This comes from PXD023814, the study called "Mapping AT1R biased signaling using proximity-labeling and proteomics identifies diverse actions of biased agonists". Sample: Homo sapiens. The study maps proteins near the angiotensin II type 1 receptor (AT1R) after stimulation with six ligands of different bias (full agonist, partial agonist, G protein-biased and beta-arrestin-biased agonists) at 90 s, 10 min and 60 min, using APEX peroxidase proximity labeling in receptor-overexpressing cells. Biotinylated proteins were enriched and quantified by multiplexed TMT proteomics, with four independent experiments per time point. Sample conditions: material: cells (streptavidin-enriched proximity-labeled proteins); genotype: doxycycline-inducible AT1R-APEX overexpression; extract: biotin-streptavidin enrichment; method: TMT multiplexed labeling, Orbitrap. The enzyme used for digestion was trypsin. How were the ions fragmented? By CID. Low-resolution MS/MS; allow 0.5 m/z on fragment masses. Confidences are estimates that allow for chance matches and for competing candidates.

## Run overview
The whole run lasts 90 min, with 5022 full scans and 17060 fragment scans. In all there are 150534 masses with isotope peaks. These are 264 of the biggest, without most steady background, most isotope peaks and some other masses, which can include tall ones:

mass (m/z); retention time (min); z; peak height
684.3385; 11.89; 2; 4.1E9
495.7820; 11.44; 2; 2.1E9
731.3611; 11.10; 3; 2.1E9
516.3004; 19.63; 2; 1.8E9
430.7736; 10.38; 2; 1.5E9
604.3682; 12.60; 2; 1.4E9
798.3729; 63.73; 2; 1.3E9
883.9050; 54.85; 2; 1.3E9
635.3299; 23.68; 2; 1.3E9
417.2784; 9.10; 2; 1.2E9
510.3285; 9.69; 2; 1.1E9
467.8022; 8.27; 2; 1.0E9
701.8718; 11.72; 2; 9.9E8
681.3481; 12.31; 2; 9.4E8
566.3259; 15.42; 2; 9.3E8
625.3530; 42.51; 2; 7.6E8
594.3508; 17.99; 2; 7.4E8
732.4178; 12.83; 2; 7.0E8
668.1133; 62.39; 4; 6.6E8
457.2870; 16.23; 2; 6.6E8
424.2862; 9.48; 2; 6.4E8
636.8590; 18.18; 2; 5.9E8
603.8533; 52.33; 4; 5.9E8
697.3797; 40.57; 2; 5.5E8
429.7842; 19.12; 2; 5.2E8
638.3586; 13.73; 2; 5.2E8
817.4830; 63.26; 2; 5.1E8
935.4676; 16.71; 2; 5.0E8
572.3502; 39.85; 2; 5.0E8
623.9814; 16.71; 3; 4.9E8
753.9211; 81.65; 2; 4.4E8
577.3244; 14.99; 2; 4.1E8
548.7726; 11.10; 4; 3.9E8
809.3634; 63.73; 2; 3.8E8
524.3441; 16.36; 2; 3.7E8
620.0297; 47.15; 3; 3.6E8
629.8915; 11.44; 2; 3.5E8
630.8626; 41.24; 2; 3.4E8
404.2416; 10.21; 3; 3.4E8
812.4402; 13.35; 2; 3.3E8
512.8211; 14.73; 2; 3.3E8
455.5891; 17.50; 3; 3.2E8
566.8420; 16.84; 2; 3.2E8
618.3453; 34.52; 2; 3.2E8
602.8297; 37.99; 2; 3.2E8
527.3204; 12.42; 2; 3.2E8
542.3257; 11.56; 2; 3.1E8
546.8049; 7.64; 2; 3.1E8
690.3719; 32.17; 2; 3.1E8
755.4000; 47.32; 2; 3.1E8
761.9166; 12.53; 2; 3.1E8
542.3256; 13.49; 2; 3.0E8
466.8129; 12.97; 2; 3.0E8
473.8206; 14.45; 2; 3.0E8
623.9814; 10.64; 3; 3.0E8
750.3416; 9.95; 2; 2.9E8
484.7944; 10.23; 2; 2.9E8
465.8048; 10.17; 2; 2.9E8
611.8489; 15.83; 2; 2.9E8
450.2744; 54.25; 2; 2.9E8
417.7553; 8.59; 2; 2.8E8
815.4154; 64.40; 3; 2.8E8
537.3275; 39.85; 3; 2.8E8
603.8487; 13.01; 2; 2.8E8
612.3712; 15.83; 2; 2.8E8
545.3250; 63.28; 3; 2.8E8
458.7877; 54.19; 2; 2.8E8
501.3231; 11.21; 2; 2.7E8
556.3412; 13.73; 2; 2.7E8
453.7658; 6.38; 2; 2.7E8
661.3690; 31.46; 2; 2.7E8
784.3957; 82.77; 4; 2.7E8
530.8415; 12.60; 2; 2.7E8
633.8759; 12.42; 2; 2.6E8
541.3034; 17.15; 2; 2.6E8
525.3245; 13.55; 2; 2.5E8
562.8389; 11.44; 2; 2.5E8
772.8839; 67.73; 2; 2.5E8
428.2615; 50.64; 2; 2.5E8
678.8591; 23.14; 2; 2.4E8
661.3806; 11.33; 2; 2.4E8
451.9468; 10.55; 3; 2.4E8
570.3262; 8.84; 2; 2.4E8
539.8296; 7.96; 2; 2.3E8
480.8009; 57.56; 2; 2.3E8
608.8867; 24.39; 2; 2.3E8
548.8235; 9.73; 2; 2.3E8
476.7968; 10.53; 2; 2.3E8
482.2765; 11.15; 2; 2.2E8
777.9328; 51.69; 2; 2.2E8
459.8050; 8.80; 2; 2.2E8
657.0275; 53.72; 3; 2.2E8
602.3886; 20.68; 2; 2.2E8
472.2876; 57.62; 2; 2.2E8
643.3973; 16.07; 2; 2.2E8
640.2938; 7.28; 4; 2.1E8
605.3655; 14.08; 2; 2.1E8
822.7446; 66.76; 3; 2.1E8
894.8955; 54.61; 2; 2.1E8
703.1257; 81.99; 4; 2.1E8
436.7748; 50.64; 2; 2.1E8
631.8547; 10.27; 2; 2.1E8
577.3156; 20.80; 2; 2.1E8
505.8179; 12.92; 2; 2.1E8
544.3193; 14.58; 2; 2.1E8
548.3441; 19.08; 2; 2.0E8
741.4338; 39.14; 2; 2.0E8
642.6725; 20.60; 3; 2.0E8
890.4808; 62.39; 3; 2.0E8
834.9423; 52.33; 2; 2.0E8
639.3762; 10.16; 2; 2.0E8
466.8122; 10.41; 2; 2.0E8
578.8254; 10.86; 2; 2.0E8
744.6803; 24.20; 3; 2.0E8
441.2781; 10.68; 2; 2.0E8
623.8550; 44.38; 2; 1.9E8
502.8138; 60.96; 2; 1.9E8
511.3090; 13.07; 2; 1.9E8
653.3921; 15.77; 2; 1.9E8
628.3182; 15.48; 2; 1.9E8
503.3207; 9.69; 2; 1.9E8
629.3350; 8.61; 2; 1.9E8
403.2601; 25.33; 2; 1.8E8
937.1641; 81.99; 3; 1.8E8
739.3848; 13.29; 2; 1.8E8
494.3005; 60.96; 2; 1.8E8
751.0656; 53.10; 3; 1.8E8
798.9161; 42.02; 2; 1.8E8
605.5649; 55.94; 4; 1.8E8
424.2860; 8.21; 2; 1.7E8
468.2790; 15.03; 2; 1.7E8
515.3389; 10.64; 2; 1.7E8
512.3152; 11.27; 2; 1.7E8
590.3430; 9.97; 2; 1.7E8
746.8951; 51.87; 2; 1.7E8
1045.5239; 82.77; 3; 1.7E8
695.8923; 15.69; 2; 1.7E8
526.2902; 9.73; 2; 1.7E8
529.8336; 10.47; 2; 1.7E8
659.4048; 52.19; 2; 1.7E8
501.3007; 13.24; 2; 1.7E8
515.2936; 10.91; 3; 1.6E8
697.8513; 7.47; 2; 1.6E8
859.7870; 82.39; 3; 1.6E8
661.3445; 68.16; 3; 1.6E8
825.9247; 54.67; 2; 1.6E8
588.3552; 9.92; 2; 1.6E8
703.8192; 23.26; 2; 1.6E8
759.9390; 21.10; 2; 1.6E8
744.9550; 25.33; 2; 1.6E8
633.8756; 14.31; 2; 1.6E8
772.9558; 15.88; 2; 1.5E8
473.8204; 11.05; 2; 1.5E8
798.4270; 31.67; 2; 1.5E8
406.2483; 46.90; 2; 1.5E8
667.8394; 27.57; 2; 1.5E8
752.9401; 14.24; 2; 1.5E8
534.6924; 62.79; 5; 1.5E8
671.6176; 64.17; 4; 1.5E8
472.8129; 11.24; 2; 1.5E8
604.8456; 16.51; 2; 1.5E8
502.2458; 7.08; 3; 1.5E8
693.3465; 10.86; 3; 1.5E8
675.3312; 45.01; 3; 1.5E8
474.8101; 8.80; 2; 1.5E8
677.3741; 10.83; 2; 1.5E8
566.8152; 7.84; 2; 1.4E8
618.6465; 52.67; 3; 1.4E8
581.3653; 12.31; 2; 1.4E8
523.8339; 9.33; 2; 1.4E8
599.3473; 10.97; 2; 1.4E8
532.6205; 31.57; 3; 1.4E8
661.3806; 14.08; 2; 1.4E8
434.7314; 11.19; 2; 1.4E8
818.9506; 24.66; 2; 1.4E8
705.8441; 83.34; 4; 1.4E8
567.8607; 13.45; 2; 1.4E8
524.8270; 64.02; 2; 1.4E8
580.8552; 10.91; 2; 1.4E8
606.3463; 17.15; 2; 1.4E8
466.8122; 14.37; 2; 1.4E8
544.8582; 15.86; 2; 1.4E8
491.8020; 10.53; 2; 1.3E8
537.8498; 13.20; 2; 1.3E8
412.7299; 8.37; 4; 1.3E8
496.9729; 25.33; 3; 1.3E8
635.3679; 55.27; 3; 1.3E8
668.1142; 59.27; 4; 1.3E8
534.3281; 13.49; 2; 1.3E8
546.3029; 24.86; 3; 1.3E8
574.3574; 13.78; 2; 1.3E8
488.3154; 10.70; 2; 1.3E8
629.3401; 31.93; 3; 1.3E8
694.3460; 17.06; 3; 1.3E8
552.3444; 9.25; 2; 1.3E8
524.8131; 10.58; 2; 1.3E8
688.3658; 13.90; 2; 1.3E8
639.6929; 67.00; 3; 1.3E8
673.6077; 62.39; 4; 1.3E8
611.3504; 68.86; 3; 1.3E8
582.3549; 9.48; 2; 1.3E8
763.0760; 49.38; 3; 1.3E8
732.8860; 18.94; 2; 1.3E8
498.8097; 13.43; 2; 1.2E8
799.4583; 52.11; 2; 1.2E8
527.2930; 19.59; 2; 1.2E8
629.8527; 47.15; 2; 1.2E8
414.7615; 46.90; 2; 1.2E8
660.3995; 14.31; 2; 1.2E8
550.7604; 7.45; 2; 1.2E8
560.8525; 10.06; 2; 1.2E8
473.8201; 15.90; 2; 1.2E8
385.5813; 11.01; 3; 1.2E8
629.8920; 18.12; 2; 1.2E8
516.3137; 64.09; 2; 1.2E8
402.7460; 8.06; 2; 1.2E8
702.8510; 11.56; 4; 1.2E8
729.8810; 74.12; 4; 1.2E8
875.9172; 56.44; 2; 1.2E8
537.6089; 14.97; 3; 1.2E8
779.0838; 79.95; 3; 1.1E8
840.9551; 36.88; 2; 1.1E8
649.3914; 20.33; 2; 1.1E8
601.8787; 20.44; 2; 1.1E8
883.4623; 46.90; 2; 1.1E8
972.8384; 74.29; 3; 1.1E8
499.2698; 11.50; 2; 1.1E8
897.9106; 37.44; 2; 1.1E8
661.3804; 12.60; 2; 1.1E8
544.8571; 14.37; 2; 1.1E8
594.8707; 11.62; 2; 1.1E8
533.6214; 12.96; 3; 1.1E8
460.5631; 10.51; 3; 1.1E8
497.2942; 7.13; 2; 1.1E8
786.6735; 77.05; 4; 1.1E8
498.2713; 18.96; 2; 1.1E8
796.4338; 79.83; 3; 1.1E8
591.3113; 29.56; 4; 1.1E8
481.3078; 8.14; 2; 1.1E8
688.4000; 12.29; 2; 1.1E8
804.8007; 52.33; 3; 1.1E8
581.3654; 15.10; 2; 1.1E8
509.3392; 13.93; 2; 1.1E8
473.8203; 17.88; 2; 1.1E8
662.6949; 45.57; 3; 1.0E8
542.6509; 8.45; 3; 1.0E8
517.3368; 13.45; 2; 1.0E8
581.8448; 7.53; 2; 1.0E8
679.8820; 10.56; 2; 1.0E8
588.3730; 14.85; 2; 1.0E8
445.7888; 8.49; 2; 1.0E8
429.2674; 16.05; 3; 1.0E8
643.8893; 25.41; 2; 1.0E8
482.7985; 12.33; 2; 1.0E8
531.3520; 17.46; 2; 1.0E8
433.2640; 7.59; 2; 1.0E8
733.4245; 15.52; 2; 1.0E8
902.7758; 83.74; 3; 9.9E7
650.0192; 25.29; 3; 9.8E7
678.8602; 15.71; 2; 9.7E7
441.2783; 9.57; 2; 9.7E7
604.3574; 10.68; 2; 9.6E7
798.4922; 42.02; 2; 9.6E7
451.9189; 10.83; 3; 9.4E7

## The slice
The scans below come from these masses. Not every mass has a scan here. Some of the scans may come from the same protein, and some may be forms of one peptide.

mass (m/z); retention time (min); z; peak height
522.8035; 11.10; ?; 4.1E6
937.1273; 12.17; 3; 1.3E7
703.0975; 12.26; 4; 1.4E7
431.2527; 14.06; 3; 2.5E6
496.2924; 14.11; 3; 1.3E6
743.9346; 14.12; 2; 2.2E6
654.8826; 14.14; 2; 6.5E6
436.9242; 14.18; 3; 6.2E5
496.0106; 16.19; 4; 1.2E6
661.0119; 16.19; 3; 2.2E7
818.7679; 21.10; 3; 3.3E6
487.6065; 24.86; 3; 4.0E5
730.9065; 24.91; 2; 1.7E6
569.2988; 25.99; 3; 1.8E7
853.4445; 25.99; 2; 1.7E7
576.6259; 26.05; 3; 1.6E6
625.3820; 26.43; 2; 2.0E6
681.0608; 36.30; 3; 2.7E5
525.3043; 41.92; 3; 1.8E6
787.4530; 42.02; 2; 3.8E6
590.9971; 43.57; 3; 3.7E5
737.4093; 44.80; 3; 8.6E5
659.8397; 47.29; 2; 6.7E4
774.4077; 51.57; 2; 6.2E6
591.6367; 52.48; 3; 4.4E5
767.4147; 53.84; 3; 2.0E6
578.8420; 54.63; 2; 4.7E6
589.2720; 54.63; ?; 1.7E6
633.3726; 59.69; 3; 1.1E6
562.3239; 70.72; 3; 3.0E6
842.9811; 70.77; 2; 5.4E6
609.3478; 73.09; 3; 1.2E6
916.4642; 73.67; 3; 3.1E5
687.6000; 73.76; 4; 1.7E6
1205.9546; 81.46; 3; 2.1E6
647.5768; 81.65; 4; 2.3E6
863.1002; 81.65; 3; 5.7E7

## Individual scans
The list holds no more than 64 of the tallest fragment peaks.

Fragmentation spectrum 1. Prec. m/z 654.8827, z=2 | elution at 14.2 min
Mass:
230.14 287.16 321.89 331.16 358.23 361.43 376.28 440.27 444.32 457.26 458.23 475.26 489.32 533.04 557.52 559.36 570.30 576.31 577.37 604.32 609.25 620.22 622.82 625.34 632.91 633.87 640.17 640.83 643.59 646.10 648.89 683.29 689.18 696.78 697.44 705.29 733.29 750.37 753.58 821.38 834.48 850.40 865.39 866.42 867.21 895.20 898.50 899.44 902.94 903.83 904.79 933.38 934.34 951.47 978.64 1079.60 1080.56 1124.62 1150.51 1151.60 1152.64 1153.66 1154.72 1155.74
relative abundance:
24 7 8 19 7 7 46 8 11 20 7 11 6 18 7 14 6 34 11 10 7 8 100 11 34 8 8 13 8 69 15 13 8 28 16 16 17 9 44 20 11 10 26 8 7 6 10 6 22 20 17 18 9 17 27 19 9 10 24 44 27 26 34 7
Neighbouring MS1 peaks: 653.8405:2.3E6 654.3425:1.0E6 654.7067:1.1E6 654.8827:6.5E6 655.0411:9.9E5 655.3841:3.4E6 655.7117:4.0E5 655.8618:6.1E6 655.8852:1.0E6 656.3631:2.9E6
Peaks accounted for:
  376.28 y1+
  475.26 y2+
  705.29 y4+
  865.39 y5+
  331.16 b1+
  444.32 b2+
  604.32 b3+
  733.29 b4+
  834.48 b5+
  933.38 b6+
  358.23 y1-H2O+
  457.26 y2-H2O+
  576.31 y3+ or a3+
  646.10 parent-H2O++
  866.42 y5+ isotope
  934.34 b6+ isotope
Putative peptide: [+229.1629]-TLC[+57.0215]ETVK[+229.1629], confident
Source protein: Diacylglycerol kinase eta (DGKH, Q86XP1)

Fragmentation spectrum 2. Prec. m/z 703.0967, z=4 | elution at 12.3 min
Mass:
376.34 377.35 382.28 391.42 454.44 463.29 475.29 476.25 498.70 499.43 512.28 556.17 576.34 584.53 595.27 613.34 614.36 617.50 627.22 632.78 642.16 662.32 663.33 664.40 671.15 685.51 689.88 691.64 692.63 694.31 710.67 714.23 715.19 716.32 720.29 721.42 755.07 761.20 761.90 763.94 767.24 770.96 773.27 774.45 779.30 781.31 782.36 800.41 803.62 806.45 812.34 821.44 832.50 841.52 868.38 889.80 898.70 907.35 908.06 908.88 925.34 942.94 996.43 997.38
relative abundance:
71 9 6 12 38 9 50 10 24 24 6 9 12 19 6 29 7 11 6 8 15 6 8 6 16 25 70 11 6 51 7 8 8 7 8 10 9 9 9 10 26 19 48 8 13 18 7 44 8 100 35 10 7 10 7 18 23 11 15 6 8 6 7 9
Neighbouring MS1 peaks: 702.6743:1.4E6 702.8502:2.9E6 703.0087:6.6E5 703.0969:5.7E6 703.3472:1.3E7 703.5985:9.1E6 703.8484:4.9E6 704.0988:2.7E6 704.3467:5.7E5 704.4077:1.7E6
Peaks accounted for:
  376.34 y1+
  475.29 y2+
  576.34 y3+
  663.33 y4+
  720.29 y5+
  763.94 y13++
  821.44 y14++
  942.94 y17++
  512.28 b3+
  613.34 b4+
  781.31 b6+
  868.38 b7+
  996.43 b9+
  714.23 b14++
  595.27 b4-H2O+
  770.96 b15-H2O++
  907.35 y16++ or b8-H2O+
  377.35 y1+ isotope
  476.25 y2+ isotope
  614.36 b4+ isotope
  782.36 b6+ isotope
Putative peptide: [+229.1629]-APNTPASGAN[+0.9840]GDGSMSQTQSGSTVK[+229.1629], fairly confident
Source protein: Protease 1 (P15636, Achromobacter lyticus), a common contaminant

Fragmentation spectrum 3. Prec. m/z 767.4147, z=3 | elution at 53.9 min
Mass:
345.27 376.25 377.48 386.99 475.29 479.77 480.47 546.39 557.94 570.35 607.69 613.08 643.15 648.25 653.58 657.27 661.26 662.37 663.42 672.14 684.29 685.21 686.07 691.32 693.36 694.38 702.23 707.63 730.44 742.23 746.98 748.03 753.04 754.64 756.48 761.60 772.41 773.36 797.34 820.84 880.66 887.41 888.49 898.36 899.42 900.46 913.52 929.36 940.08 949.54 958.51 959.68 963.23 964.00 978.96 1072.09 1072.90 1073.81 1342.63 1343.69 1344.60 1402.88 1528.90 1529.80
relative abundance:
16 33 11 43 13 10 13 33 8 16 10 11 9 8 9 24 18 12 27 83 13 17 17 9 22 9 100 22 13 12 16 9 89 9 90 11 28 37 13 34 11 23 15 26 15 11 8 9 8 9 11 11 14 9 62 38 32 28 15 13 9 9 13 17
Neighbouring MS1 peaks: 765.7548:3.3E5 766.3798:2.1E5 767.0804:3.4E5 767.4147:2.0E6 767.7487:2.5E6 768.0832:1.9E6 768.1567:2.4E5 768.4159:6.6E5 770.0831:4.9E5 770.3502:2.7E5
Peaks accounted for:
  376.25 y1+
  475.29 y2+
  661.26 y3+
  653.58 y9++
  1402.88 y10+
  702.23 y10++
  978.96 y16++
  345.27 b1+
  613.08 b4+
  684.29 b5+
  797.34 b6+
  898.36 b7+
  546.39 b9++
  820.84 b14++
  913.52 b15++
  963.23 b16++
  761.60 parent-H2O+++
  899.42 b7+ isotope
Putative peptide: [+229.1629]-DGPNALTPPPTTPEWVK[+229.1629] with a sodium ion in place of a proton (+21.982 Da); the site is not settled, fairly confident
Source protein: Sodium/potassium-transporting ATPase subunit alpha-3 (ATP1A3, P13637) (or a close relative)

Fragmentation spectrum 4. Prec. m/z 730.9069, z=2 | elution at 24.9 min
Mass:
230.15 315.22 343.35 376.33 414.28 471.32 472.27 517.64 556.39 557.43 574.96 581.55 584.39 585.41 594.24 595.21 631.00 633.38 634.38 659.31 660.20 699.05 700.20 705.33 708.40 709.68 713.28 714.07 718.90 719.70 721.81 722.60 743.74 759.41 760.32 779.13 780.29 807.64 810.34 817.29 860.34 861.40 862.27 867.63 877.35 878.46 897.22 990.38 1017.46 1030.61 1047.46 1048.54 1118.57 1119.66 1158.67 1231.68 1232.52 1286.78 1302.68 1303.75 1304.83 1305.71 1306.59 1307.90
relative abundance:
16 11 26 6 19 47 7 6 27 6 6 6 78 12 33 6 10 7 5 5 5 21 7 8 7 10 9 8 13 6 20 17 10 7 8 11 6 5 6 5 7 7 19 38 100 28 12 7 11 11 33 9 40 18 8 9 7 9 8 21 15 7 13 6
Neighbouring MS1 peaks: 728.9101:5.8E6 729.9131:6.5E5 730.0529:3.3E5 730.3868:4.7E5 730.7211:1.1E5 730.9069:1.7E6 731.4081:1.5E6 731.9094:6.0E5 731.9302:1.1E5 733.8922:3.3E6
Peaks accounted for:
  594.24 y4+
  877.35 y7+
  990.38 y8+
  1047.46 y9+
  1118.57 y10+
  343.35 b1+
  414.28 b2+
  471.32 b3+
  584.39 b4+
  867.63 b7+
  1030.61 b8+
  1158.67 b9+
  1286.78 b10+
  705.33 y5-H2O+
  860.34 y7-NH3+
  315.22 a1+
  556.39 a4+
  721.81 parent-H2O++
  472.27 b3+ isotope
  585.41 b4+ isotope
  595.21 y4+ isotope
  878.46 y7+ isotope
  1048.54 y9+ isotope
  1119.66 y10+ isotope
Putative peptide: [+229.1629]-LAGLPGEYQQR, confident
Source protein: Protein sidekick-1 (SDK1, Q7Z5N4)

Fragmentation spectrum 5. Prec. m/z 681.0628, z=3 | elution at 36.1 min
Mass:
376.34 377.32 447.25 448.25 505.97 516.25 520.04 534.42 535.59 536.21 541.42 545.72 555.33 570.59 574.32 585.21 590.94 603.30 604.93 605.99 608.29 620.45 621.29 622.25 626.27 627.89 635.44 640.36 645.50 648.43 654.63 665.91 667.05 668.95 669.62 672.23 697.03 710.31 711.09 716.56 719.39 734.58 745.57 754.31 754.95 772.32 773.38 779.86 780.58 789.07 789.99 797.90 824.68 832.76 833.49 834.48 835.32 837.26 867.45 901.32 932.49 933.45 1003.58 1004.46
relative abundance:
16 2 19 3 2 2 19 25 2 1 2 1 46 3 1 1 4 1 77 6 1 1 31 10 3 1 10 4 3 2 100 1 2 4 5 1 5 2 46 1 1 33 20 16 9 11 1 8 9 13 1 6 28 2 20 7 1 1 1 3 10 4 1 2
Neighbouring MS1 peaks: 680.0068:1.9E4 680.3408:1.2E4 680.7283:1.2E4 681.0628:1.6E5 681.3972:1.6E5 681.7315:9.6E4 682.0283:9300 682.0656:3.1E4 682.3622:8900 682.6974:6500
Peaks accounted for:
  376.34 y1+
  447.25 y2+
  534.42 y3+
  621.29 y4+
  734.58 y5+
  833.49 y6+
  932.49 y7+
  635.44 y10++
  772.32 b5+
  901.32 b6+
  520.04 b7++
  555.33 b8++
  604.93 b9++
  654.63 b10++
  711.09 b11++
  797.90 b13++
  516.25 y3-H2O+
  640.36 b4-NH3+
  745.57 b12-H2O++
  789.07 b13-H2O++
  824.68 b14-H2O++
  754.31 b12++ or b5-H2O+
  377.32 y1+ isotope
  448.25 y2+ isotope
  535.59 y3+ isotope
  622.25 y4+ isotope
  773.38 b5+ isotope
  834.48 y6+ isotope
  933.45 y7+ isotope
Putative peptide: [+229.1629]-ILNSDEHAVVISSAK[+229.1629], confident
Source protein: Diacylglycerol kinase eta (DGKH, Q86XP1)

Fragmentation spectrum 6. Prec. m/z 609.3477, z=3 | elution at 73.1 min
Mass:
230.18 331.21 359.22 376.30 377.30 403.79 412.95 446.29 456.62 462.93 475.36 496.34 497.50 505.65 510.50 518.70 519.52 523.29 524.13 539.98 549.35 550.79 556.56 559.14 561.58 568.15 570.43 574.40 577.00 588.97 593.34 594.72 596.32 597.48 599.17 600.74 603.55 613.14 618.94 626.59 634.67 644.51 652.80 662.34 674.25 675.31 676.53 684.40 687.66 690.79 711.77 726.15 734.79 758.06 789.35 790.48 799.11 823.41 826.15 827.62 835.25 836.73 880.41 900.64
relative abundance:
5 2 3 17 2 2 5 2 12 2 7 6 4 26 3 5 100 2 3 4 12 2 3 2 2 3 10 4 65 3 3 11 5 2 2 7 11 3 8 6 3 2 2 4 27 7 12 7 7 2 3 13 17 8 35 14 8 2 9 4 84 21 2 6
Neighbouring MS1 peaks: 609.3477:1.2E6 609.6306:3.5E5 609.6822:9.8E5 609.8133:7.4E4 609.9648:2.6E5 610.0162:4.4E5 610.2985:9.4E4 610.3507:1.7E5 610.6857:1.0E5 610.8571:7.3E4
Peaks accounted for: none
Putative peptide: unknown

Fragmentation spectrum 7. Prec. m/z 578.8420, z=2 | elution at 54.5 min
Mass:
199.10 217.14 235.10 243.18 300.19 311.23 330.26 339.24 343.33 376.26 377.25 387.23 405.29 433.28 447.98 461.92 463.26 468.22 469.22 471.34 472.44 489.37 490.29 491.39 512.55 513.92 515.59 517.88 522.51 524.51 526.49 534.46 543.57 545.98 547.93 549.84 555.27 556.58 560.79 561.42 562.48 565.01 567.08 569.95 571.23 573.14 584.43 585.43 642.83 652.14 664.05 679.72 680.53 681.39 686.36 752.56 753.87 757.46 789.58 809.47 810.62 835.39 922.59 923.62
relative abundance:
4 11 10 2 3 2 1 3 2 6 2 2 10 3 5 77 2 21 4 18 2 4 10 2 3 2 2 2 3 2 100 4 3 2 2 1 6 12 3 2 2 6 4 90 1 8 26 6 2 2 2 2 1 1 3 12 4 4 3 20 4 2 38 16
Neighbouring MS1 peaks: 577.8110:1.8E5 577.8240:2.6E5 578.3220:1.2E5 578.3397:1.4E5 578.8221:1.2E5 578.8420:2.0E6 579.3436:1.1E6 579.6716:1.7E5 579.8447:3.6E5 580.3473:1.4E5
Peaks accounted for:
  235.10 y2+
  405.29 y4+
  573.14 y6+
  686.36 y7+
  343.33 b1+
  471.34 b2+
  584.43 b3+
  752.56 b5+
  809.47 b6+
  922.59 b7+
  217.14 y2-H2O+
  387.23 y4-H2O+
  555.27 y6-H2O+
  569.95 parent-H2O++
  472.44 b2+ isotope
  585.43 b3+ isotope
  810.62 b6+ isotope
  923.62 b7+ isotope
Putative peptide: [+229.1629]-LQLPAGLES, confident
Source protein: Protein FAM171A1 (FAM171A1, Q5VUB5)

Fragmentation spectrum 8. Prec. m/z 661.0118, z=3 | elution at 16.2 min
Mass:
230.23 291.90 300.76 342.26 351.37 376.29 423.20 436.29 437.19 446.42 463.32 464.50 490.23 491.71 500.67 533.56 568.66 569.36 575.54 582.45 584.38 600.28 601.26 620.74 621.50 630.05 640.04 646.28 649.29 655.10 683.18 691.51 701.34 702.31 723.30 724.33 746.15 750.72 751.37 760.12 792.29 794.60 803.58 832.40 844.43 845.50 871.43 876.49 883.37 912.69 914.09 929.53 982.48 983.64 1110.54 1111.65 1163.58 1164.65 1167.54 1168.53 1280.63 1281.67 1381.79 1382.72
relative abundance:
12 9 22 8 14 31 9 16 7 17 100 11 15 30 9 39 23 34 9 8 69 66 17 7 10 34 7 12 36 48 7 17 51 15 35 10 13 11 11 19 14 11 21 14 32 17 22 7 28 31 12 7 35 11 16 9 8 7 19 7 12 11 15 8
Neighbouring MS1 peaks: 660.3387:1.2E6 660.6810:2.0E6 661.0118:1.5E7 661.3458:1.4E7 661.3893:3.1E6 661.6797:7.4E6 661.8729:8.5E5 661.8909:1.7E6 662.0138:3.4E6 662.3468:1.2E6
Peaks accounted for:
  376.29 y1+
  463.32 y2+
  600.28 y3+
  300.76 y3++
  701.34 y4+
  351.37 y4++
  871.43 y6+
  436.29 y6++
  500.67 y7++
  630.05 y9++
  723.30 b4+
  883.37 b5+
  982.48 b6+
  491.71 b6++
  1110.54 b7+
  1167.54 b8+
  584.38 b8++
  1280.63 b9+
  1381.79 b10+
  691.51 b10++
  760.12 b11++
  803.58 b12++
  582.45 y3-H2O+
  342.26 y4-H2O++
  620.74 y9-H2O++
  490.23 b2-NH3+
  794.60 b12-H2O++ or y12++
  655.10 parent-H2O+++
  464.50 y2+ isotope
  601.26 y3+ isotope
  702.31 y4+ isotope
  724.33 b4+ isotope
  983.64 b6+ isotope
  1111.65 b7+ isotope
  1168.53 b8+ isotope
  1281.67 b9+ isotope
  1382.72 b10+ isotope
Putative peptide: [+229.1629]-YNTDC[+57.0215]VQGLTHSK[+229.1629], confident
Source protein: Sodium/potassium-transporting ATPase subunit alpha-3 (ATP1A3, P13637)

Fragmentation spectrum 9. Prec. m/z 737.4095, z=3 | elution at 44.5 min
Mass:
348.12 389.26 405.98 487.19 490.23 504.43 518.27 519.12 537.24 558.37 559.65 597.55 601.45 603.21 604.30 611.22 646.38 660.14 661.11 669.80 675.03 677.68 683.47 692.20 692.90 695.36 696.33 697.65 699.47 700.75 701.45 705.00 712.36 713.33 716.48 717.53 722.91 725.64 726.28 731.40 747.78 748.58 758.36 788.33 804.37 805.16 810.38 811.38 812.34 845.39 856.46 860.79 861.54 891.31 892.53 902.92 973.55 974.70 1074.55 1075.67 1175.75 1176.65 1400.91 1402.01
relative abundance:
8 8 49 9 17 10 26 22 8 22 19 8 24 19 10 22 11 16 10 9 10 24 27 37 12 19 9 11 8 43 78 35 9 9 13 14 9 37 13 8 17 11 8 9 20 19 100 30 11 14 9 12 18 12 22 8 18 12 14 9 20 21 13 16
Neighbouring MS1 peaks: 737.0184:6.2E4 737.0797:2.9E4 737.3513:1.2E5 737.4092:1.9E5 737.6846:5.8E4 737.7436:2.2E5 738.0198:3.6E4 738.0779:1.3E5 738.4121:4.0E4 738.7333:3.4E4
Peaks accounted for:
  389.26 y3+
  490.23 y4+
  603.21 y5+
  716.48 y6+
  845.39 y7+
  973.55 y8+
  1074.55 y9+
  1175.75 y10+
  700.75 y12++
  758.36 y13++
  487.19 b3+
  558.37 b4+
  695.36 b5+
  348.12 b5++
  810.38 b6+
  405.98 b6++
  518.27 b8++
  683.47 b11++
  747.78 b12++
  804.37 b13++
  731.40 parent-H2O+++
  696.33 b5+ isotope
  811.38 b6+ isotope
  974.70 y8+ isotope
  1075.67 y9+ isotope
Putative peptide: [+229.1629]-SLGAHDPQTTQELLTTLR, fairly confident
Source protein: Tetratricopeptide repeat protein 38 (TTC38, Q5R3I4)

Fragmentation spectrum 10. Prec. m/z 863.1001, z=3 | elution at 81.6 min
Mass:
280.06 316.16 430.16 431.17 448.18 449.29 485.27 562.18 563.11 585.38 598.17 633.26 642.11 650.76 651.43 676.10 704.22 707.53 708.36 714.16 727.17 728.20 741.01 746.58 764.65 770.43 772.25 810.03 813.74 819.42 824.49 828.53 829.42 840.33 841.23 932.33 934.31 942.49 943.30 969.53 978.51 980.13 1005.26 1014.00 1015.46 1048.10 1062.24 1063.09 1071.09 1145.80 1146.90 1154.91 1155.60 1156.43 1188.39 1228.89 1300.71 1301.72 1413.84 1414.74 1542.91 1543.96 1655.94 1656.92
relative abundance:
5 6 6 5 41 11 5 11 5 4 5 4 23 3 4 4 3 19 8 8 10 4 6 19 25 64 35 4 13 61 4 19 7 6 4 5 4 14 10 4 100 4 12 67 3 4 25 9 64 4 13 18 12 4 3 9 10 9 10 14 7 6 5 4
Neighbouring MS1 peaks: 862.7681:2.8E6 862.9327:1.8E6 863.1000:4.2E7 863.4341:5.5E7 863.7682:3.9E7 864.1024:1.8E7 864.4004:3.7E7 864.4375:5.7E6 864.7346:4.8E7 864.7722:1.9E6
Peaks accounted for:
  280.06 y2+
  448.18 y4+
  562.18 y5+
  633.26 y6+
  704.22 y7+
  932.33 y9+
  824.49 b6+
  1300.71 b10+
  1413.84 b11+
  707.53 b11++
  1542.91 b12+
  772.25 b12++
  1655.94 b13+
  828.53 b13++
  942.49 b15++
  1014.00 b17++
  1154.91 b20++
  430.16 y4-H2O+
  819.42 b13-H2O++
  1145.80 b20-H2O++
  449.29 y4+ isotope
  563.11 y5+ isotope
  1301.72 b10+ isotope
  1543.96 b12+ isotope
  1656.92 b13+ isotope
Putative peptide: [+229.1629]-ATYATSDFTLLELNNAANPAFN, fairly confident
Source protein: Protease 1 (P15636, Achromobacter lyticus), a common contaminant

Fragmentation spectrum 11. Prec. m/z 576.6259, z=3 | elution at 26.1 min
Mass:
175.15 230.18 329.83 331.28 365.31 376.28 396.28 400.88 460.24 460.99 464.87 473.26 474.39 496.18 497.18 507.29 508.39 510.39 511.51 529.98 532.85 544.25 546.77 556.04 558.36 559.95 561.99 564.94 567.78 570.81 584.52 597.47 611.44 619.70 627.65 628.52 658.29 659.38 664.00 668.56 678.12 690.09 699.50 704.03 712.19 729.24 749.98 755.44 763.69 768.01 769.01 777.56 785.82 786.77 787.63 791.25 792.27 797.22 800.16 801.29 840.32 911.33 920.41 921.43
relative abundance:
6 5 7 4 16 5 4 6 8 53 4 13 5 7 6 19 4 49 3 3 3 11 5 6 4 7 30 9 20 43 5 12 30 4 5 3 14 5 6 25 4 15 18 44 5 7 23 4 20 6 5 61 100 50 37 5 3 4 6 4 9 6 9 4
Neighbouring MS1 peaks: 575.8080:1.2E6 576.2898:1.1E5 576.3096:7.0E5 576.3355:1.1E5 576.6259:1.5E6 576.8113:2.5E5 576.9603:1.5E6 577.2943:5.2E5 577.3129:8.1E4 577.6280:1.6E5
Peaks accounted for:
  175.15 y1+
  507.29 y4+
  664.00 y14++
  699.50 y15++
  331.28 b1+
  473.26 b3+
  544.25 b4+
  611.44 b12++
  668.56 b13++
  704.03 b14++
  777.56 b15++
  840.32 y8-NH3+
  365.31 y6++ or b6++
  658.29 y5+ or b5+
  570.81 parent-H2O+++
  474.39 b3+ isotope
  508.39 y4+ isotope
Putative peptide: [+229.1629]-TAAANAAAGAAENAFR + a sodium ion in place of a proton (+21.982 Da) (site open), fairly confident
Source protein: Secretory carrier-associated membrane protein 3 (SCAMP3, O14828)

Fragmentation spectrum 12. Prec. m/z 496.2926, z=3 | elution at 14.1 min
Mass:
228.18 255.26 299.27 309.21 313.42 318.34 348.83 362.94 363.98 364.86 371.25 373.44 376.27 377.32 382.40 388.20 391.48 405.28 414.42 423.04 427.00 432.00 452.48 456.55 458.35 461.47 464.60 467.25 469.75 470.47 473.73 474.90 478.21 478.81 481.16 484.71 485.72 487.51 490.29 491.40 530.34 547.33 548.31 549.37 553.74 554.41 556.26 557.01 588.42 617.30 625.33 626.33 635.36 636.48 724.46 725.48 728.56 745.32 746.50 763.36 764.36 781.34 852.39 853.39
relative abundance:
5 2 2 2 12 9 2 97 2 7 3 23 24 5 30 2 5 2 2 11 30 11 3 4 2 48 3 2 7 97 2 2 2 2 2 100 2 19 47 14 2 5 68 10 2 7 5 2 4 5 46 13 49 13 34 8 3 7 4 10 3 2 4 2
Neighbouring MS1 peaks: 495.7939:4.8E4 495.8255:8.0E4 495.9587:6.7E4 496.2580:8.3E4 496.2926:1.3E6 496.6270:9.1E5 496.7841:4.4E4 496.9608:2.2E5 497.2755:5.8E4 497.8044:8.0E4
Peaks accounted for:
  376.27 y1+
  548.31 y3+
  635.36 y4+
  318.34 y4++
  763.36 y5+
  382.40 y5++
  432.00 y6++
  554.41 b4+
  625.33 b5+
  313.42 b5++
  724.46 b6+
  362.94 b6++
  427.00 b7++
  470.47 b8++
  556.26 b10++
  617.30 y4-H2O+
  373.44 y5-H2O++
  461.47 b8-H2O++
  547.33 b10-H2O++
  490.29 parent-H2O+++
  377.32 y1+ isotope
  549.37 y3+ isotope
  626.33 b5+ isotope
  636.48 y4+ isotope
  725.48 b6+ isotope
  764.36 y5+ isotope
Putative peptide: [+229.1629]-GPGLAVQSGDK[+229.1629], confident
Source protein: RNA-binding protein 14 (RBM14, Q96PK6)

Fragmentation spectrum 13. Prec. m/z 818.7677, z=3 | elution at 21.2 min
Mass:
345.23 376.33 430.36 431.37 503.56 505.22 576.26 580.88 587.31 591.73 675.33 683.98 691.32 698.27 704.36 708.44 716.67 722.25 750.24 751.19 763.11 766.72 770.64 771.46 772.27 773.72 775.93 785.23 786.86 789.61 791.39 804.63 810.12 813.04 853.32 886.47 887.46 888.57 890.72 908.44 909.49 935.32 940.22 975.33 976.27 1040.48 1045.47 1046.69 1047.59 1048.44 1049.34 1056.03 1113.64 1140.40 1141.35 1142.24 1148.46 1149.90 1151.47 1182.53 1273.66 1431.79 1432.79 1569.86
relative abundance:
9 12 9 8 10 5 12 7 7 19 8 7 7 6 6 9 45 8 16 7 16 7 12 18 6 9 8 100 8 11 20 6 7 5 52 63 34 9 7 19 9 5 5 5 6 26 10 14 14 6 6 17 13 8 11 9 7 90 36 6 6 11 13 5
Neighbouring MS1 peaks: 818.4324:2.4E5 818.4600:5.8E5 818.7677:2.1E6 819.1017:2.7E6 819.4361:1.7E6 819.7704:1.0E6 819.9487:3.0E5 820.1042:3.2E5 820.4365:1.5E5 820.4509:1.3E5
Peaks accounted for: none
Putative peptide: unknown

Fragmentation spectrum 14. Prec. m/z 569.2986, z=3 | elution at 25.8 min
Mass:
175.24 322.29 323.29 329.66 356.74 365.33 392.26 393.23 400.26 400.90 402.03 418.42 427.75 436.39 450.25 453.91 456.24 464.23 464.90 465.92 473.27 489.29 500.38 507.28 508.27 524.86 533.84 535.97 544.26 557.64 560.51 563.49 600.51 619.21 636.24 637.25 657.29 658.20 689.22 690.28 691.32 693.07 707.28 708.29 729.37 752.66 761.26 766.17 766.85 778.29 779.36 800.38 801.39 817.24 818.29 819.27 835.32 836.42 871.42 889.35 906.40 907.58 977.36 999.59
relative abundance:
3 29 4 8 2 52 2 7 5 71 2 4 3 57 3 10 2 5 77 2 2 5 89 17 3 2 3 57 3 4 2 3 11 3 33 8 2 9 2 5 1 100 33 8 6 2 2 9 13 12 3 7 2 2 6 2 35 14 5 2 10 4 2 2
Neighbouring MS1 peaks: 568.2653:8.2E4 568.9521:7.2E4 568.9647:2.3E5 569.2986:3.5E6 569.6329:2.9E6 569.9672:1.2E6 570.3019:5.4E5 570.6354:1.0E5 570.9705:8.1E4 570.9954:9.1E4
Compared with scan 11, the neutral mass is about 21.98 Da lighter. Recurring here: scan 11's b3+, b4+ and y4+. Moved by the same mass, divided by the ion's charge: that scan's b12++ to 600.51, b14++ to 693.07, b15++ to 766.85.
Peaks accounted for:
  322.29 y2+
  393.23 y3+
  507.28 y4+
  636.24 y5+
  707.28 y6+
  778.29 y7+
  835.32 y8+
  418.42 y8++
  906.40 y9+
  453.91 y9++
  473.27 b3+
  544.26 b4+
  658.20 b5+
  329.66 b5++
  729.37 b6+
  365.33 b6++
  800.38 b7+
  400.90 b7++
  871.42 b8+
  436.39 b8++
  464.90 b9++
  500.38 b10++
  535.97 b11++
  600.51 b12++
  693.07 b14++
  766.85 b15++
  619.21 y5-NH3+
  690.28 y6-NH3+
  818.29 y8-NH3+
  508.27 y4+ isotope
  637.25 y5+ isotope
  691.32 y6-NH3+ isotope
  708.29 y6+ isotope
  779.36 y7+ isotope
  801.39 b7+ isotope
  819.27 y8-NH3+ isotope
  836.42 y8+ isotope
  907.58 y9+ isotope
Putative peptide: [+229.1629]-TAAANAAAGAAENAFR, confident
Source protein: Secretory carrier-associated membrane protein 3 (SCAMP3, O14828)

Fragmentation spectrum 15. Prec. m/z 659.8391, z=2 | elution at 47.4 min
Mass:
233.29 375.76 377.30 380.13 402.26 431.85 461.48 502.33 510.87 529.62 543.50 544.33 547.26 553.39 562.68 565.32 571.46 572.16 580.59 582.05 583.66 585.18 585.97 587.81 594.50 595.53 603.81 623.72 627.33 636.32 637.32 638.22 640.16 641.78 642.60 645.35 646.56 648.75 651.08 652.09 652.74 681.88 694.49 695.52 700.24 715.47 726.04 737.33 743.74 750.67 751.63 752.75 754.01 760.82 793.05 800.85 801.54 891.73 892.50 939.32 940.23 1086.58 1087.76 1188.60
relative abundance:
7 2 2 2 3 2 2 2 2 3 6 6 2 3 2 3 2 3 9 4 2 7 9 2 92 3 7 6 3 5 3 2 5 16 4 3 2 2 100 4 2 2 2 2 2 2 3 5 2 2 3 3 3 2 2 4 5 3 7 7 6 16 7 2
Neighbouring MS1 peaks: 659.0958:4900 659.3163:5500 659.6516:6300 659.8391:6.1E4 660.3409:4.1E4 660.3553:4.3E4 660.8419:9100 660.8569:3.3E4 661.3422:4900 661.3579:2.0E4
Peaks accounted for:
  233.29 y2+
  380.13 y3+
  402.26 b2+
  565.32 b3+
  636.32 b4+
  737.33 b5+
  939.32 b7+
  1086.58 b8+
  547.26 b3-H2O+
  651.08 parent-H2O++
  1087.76 b8+ isotope
Putative peptide: [+229.1629]-ATYATSDFTL, confident
Source protein: Protease 1 (P15636, Achromobacter lyticus), a common contaminant

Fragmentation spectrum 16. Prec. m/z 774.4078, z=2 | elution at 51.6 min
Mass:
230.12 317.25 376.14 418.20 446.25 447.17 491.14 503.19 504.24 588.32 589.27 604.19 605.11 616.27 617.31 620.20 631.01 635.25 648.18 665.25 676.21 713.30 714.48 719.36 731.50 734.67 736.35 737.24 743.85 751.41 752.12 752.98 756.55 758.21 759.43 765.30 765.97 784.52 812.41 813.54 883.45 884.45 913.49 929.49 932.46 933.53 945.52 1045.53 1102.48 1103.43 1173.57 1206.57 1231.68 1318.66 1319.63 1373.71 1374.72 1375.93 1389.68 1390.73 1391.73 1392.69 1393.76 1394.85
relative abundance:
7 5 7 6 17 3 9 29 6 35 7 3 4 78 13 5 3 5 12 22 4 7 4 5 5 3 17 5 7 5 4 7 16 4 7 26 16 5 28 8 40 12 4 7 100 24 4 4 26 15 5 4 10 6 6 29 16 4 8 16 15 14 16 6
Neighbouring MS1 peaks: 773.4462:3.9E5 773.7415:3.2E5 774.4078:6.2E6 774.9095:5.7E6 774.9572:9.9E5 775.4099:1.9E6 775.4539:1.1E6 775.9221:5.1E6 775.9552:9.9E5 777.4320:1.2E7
Peaks accounted for:
  665.25 y5+
  736.35 y6+
  932.46 y8+
  1045.53 y9+
  1102.48 y10+
  1231.68 y11+
  317.25 b1+
  446.25 b2+
  503.19 b3+
  616.27 b4+
  713.30 b5+
  812.41 b6+
  883.45 b7+
  1373.71 b11+
  648.18 y5-NH3+
  719.36 y6-NH3+
  588.32 a4+
  784.52 a6+
  765.30 parent-H2O++
  447.17 b2+ isotope
  504.24 b3+ isotope
  617.31 b4+ isotope
  714.48 b5+ isotope
  737.24 y6+ isotope
  813.54 b6+ isotope
  884.45 b7+ isotope
  933.53 y8+ isotope
  1103.43 y10+ isotope
  1374.72 b11+ isotope
Putative peptide: [+229.1629]-SEGLPVAPFMDR, confident
Source protein: High affinity cGMP-specific 3',5'-cyclic phosphodiesterase 9A (PDE9A, O76083)

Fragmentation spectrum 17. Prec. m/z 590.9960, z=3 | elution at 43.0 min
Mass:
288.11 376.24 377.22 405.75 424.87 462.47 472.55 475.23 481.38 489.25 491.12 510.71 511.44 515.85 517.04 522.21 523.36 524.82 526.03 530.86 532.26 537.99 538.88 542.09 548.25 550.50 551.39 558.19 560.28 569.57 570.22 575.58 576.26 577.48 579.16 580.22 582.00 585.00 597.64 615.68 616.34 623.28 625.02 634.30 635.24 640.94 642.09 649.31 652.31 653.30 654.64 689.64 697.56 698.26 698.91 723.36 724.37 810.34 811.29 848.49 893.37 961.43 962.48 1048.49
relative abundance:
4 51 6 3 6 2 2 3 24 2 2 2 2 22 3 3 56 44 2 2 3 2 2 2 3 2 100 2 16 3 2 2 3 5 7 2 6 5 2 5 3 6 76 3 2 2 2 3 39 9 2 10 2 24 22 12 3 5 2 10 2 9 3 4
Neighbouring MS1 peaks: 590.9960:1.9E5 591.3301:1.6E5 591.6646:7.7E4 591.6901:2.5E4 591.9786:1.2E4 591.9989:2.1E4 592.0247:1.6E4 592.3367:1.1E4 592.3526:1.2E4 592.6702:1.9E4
Peaks accounted for:
  376.24 y1+
  523.36 y2+
  652.31 y3+
  723.36 y4+
  810.34 y5+
  405.75 y5++
  522.21 b2+
  623.28 b3+
  848.49 b5+
  424.87 b5++
  961.43 b6+
  481.38 b6++
  1048.49 b7+
  524.82 b7++
  560.28 b8++
  625.02 b9++
  698.26 b10++
  634.30 y3-H2O+
  515.85 b7-H2O++
  551.39 b8-H2O++
  689.64 b10-H2O++
  377.22 y1+ isotope
  653.30 y3+ isotope
  724.37 y4+ isotope
  811.29 y5+ isotope
  962.48 b6+ isotope
Putative peptide: [+229.1629]-EYTPQLSAEFK[+229.1629], confident
Source protein: Ubiquitin carboxyl-terminal hydrolase 43 (USP43, Q70EL4)

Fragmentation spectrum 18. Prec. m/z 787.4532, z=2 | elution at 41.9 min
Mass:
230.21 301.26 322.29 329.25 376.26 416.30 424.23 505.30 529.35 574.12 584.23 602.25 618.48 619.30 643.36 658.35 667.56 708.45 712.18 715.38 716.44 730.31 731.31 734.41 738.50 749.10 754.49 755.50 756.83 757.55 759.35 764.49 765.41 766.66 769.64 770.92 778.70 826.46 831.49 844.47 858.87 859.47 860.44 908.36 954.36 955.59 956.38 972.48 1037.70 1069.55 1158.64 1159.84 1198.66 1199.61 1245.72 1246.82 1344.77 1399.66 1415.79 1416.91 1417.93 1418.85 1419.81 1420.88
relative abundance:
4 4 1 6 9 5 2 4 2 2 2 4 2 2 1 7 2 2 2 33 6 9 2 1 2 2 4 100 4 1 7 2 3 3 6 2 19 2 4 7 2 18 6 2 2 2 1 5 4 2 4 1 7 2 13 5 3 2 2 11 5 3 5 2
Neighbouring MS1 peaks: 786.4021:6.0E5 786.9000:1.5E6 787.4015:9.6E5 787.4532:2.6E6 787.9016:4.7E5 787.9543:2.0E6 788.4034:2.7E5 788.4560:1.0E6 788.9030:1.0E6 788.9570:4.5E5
Peaks accounted for:
  376.26 y1+
  505.30 y2+
  715.38 y4+
  844.47 y5+
  972.48 y6+
  1158.64 y7+
  1245.72 y8+
  329.25 b1+
  416.30 b2+
  602.25 b3+
  730.31 b4+
  859.47 b5+
  1069.55 b7+
  1198.66 b8+
  826.46 y5-H2O+
  955.59 y6-NH3+
  584.23 b3-H2O+
  301.26 a1+
  831.49 a5+
  778.70 parent-H2O++
  716.44 y4+ isotope
  731.31 b4+ isotope
  860.44 b5+ isotope
  1199.61 b8+ isotope
  1246.82 y8+ isotope
Putative peptide: [+229.1629]-VSWQEPLEK[+229.1629], confident
Source protein: Protein sidekick-1 (SDK1, Q7Z5N4)

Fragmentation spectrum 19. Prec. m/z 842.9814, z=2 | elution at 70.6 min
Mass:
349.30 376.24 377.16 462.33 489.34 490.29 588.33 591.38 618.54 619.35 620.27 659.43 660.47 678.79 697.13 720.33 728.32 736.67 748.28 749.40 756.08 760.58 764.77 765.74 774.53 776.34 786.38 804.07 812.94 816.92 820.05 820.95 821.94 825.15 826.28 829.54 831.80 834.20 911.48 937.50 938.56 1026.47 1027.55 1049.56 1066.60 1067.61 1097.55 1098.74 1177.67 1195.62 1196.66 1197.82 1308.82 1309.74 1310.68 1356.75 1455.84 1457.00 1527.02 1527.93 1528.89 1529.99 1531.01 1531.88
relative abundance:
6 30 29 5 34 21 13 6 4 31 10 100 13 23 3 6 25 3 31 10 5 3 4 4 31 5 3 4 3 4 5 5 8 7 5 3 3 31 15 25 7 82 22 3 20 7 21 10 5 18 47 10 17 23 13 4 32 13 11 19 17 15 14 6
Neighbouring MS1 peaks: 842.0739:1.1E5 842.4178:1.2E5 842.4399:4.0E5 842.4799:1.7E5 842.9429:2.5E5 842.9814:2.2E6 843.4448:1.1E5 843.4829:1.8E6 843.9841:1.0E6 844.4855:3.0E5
Peaks accounted for:
  376.24 y1+
  489.34 y2+
  588.33 y3+
  659.43 y4+
  774.53 y5+
  937.50 y6+
  1066.60 y7+
  1195.62 y8+
  1308.82 y9+
  490.29 b2+
  619.35 b3+
  748.28 b4+
  911.48 b5+
  1026.47 b6+
  1097.55 b7+
  1196.66 b8+
  1309.74 b9+
  1049.56 y7-NH3+
  1177.67 y8-H2O+
  349.30 a1+
  462.33 a2+
  591.38 a3+
  720.33 a4+
  834.20 parent-H2O++
  620.27 b3+ isotope
  660.47 y4+ isotope
  749.40 b4+ isotope
  938.56 y6+ isotope
  1027.55 b6+ isotope
  1067.61 y7+ isotope
  1098.74 b7+ isotope
  1197.82 b8+ isotope
  1310.68 b9+ isotope
Putative peptide: [+229.1629]-FLEEYDAVLK[+229.1629], confident
Source protein: Zinc transporter ZIP10 (SLC39A10, Q9ULF5)

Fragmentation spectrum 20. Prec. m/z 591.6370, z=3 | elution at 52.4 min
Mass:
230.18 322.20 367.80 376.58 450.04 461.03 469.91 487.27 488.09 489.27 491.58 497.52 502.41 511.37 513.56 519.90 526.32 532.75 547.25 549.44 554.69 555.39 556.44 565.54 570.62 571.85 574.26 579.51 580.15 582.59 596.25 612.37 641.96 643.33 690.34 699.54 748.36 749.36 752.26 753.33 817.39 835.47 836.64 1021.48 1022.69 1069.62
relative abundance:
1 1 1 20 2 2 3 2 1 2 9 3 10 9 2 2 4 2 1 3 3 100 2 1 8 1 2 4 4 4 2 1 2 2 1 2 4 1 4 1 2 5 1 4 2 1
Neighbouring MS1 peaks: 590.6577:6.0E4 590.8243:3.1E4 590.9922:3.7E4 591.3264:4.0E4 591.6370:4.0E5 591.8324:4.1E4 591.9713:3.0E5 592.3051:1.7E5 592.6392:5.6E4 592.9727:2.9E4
Peaks accounted for:
  491.58 y2+
  752.26 y4+
  469.91 y5++
  748.36 b4+
  835.47 b5+
  1021.48 b6+
  511.37 b6++
  574.26 y3-H2O+
  817.39 b5-H2O+
  502.41 b6-H2O++
  376.58 y4++ or y1+
  749.36 b4+ isotope
  753.33 y4+ isotope
  836.64 b5+ isotope
Putative peptide: [+229.1629]-ELFESWC[+57.0215]TDK[+229.1629], confident
Source protein: Cleavage and polyadenylation specificity factor subunit 3 (CPSF3, Q9UKF6)

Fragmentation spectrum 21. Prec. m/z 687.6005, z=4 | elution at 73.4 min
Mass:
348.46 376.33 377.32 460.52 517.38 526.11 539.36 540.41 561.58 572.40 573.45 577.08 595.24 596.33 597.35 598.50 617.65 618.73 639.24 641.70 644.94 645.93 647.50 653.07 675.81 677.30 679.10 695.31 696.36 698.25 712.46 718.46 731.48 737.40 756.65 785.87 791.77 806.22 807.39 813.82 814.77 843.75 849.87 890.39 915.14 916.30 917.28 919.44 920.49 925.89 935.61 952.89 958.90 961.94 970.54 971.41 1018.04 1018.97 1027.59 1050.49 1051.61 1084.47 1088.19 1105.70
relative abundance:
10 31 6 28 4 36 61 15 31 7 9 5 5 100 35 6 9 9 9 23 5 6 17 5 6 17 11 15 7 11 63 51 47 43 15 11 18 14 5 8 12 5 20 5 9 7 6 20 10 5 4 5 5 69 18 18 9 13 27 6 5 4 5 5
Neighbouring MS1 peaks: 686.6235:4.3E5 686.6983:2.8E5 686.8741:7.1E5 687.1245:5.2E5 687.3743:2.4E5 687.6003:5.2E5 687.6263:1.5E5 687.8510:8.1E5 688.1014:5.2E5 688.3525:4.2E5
Peaks accounted for:
  376.33 y1+
  539.36 y2+
  596.33 y3+
  695.31 y4+
  348.46 y4++
  756.65 y12++
  813.82 y13++
  849.87 y14++
  915.14 y15++
  971.41 y16++
  806.22 b5+
  919.44 b6+
  1050.49 b7+
  647.50 b10++
  698.25 b11++
  970.54 b16++
  890.39 b14-H2O++
  925.89 b15-H2O++
  1018.04 b17-H2O++
  677.30 y10++ or y4-H2O+
  377.32 y1+ isotope
  540.41 y2+ isotope
  597.35 y3+ isotope
  696.36 y4+ isotope
  807.39 b5+ isotope
  920.49 b6+ isotope
Putative peptide: [+229.1629]-AYIDNLMADGTC[+57.0215]QDAAIVGYK[+229.1629], confident
Source protein: Profilin-1 (PFN1, P07737)

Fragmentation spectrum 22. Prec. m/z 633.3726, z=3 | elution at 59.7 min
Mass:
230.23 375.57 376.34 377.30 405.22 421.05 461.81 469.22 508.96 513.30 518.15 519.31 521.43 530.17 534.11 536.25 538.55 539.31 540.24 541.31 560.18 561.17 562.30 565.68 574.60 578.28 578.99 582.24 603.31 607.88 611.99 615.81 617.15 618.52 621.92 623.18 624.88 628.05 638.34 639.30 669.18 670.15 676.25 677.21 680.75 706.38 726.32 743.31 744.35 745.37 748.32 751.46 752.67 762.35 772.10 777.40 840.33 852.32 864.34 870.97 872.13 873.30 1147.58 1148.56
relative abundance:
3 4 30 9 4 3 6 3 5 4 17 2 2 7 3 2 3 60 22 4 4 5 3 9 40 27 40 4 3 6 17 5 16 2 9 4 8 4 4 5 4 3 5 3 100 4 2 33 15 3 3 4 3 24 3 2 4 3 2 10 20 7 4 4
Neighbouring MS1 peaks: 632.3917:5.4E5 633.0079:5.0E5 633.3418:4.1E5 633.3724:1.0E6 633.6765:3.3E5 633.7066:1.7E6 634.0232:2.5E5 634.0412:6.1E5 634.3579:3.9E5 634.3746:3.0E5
Peaks accounted for:
  376.34 y1+
  539.31 y2+
  638.34 y3+
  751.46 y4+
  578.28 y8++
  513.30 b3+
  743.31 b5+
  840.33 b6+
  469.22 b7++
  518.15 b8++
  1147.58 b9+
  574.60 b9++
  680.75 b11++
  762.35 b12++
  621.92 b10-H2O++
  565.68 b9-H2O++ or b9-NH3++
  377.30 y1+ isotope
  540.24 y2+ isotope
  744.35 b5+ isotope
Putative peptide: [+229.1629]-PADTEPPPLLVYK[+229.1629], confident
Source protein: Pre-mRNA-processing-splicing factor 8 (PRPF8, Q6P2Q9)

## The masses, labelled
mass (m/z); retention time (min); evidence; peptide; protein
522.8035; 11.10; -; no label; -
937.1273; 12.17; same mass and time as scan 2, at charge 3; [+229.1629]-APNTPASGAN[+0.9840]GDGSMSQTQSGSTVK[+229.1629]; Protease 1 (P15636) of Achromobacter lyticus, a contaminant
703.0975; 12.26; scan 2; [+229.1629]-APNTPASGAN[+0.9840]GDGSMSQTQSGSTVK[+229.1629]; Protease 1 (P15636) of Achromobacter lyticus, a contaminant
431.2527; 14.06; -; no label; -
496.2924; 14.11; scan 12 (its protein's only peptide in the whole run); [+229.1629]-GPGLAVQSGDK[+229.1629]; RBM14 (rests on one peptide)
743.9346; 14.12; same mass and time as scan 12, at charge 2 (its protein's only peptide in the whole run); [+229.1629]-GPGLAVQSGDK[+229.1629]; RBM14 (rests on one peptide)
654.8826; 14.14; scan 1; [+229.1629]-TLC[+57.0215]ETVK[+229.1629]; DGKH
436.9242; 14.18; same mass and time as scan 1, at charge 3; [+229.1629]-TLC[+57.0215]ETVK[+229.1629]; DGKH
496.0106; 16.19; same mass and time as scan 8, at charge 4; [+229.1629]-YNTDC[+57.0215]VQGLTHSK[+229.1629]; ATP1A3
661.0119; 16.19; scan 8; [+229.1629]-YNTDC[+57.0215]VQGLTHSK[+229.1629]; ATP1A3
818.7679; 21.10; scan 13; no label; -
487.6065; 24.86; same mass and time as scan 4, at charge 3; [+229.1629]-LAGLPGEYQQR; SDK1
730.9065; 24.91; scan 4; [+229.1629]-LAGLPGEYQQR; SDK1
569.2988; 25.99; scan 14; [+229.1629]-TAAANAAAGAAENAFR; SCAMP3
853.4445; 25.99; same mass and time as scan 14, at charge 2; [+229.1629]-TAAANAAAGAAENAFR; SCAMP3
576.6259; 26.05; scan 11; [+229.1629]-TAAANAAAGAAENAFR with a sodium ion in place of a proton (+21.982 Da) (unlocalised); SCAMP3
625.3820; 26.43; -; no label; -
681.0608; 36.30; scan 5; [+229.1629]-ILNSDEHAVVISSAK[+229.1629]; DGKH
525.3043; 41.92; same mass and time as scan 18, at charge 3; [+229.1629]-VSWQEPLEK[+229.1629]; SDK1
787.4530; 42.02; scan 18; [+229.1629]-VSWQEPLEK[+229.1629]; SDK1
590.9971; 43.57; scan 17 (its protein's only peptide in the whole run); [+229.1629]-EYTPQLSAEFK[+229.1629]; USP43 (rests on one peptide)
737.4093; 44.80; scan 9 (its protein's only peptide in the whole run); [+229.1629]-SLGAHDPQTTQELLTTLR; TTC38 (rests on one peptide)
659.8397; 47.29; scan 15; [+229.1629]-ATYATSDFTL; Protease 1 (P15636) of Achromobacter lyticus, a contaminant
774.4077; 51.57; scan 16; [+229.1629]-SEGLPVAPFMDR; PDE9A
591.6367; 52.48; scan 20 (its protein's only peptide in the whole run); [+229.1629]-ELFESWC[+57.0215]TDK[+229.1629]; CPSF3 (rests on one peptide)
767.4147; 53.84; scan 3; [+229.1629]-DGPNALTPPPTTPEWVK[+229.1629] with a sodium ion in place of a proton (+21.982 Da) (unlocalised); ATP1A3 (or a close relative)
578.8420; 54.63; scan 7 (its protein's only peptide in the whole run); [+229.1629]-LQLPAGLES; FAM171A1 (rests on one peptide)
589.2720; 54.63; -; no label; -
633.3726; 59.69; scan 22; [+229.1629]-PADTEPPPLLVYK[+229.1629]; PRPF8
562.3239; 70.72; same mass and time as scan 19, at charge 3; [+229.1629]-FLEEYDAVLK[+229.1629]; SLC39A10
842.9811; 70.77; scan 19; [+229.1629]-FLEEYDAVLK[+229.1629]; SLC39A10
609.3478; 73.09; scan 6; no label; -
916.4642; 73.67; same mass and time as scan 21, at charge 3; [+229.1629]-AYIDNLMADGTC[+57.0215]QDAAIVGYK[+229.1629]; PFN1
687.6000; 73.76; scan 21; [+229.1629]-AYIDNLMADGTC[+57.0215]QDAAIVGYK[+229.1629]; PFN1
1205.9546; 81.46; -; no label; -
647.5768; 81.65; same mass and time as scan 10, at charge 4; [+229.1629]-ATYATSDFTLLELNNAANPAFN; Protease 1 (P15636) of Achromobacter lyticus, a contaminant
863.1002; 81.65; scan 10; [+229.1629]-ATYATSDFTLLELNNAANPAFN; Protease 1 (P15636) of Achromobacter lyticus, a contaminant

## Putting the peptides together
- Scans 1 and 5: 2 peptides of Diacylglycerol kinase eta (DGKH, Q86XP1). These scans cover residues 499-520 of its 1220 residues.
- Scans 2, 10 and 15: 3 peptides of Protease 1 (P15636, Achromobacter lyticus), a common contaminant. These scans cover residues 287-333 of its 653 residues.
- Scans 3 and 8: 2 peptides of Sodium/potassium-transporting ATPase subunit alpha-3 (ATP1A3, P13637). These scans cover residues 45-57 and 65-81 of its 1013 residues. 1 of the peptides could also come from a close relative.
- Scans 4 and 18: 2 peptides of Protein sidekick-1 (SDK1, Q7Z5N4). These scans cover residues 810-820 and 990-998 of its 2213 residues.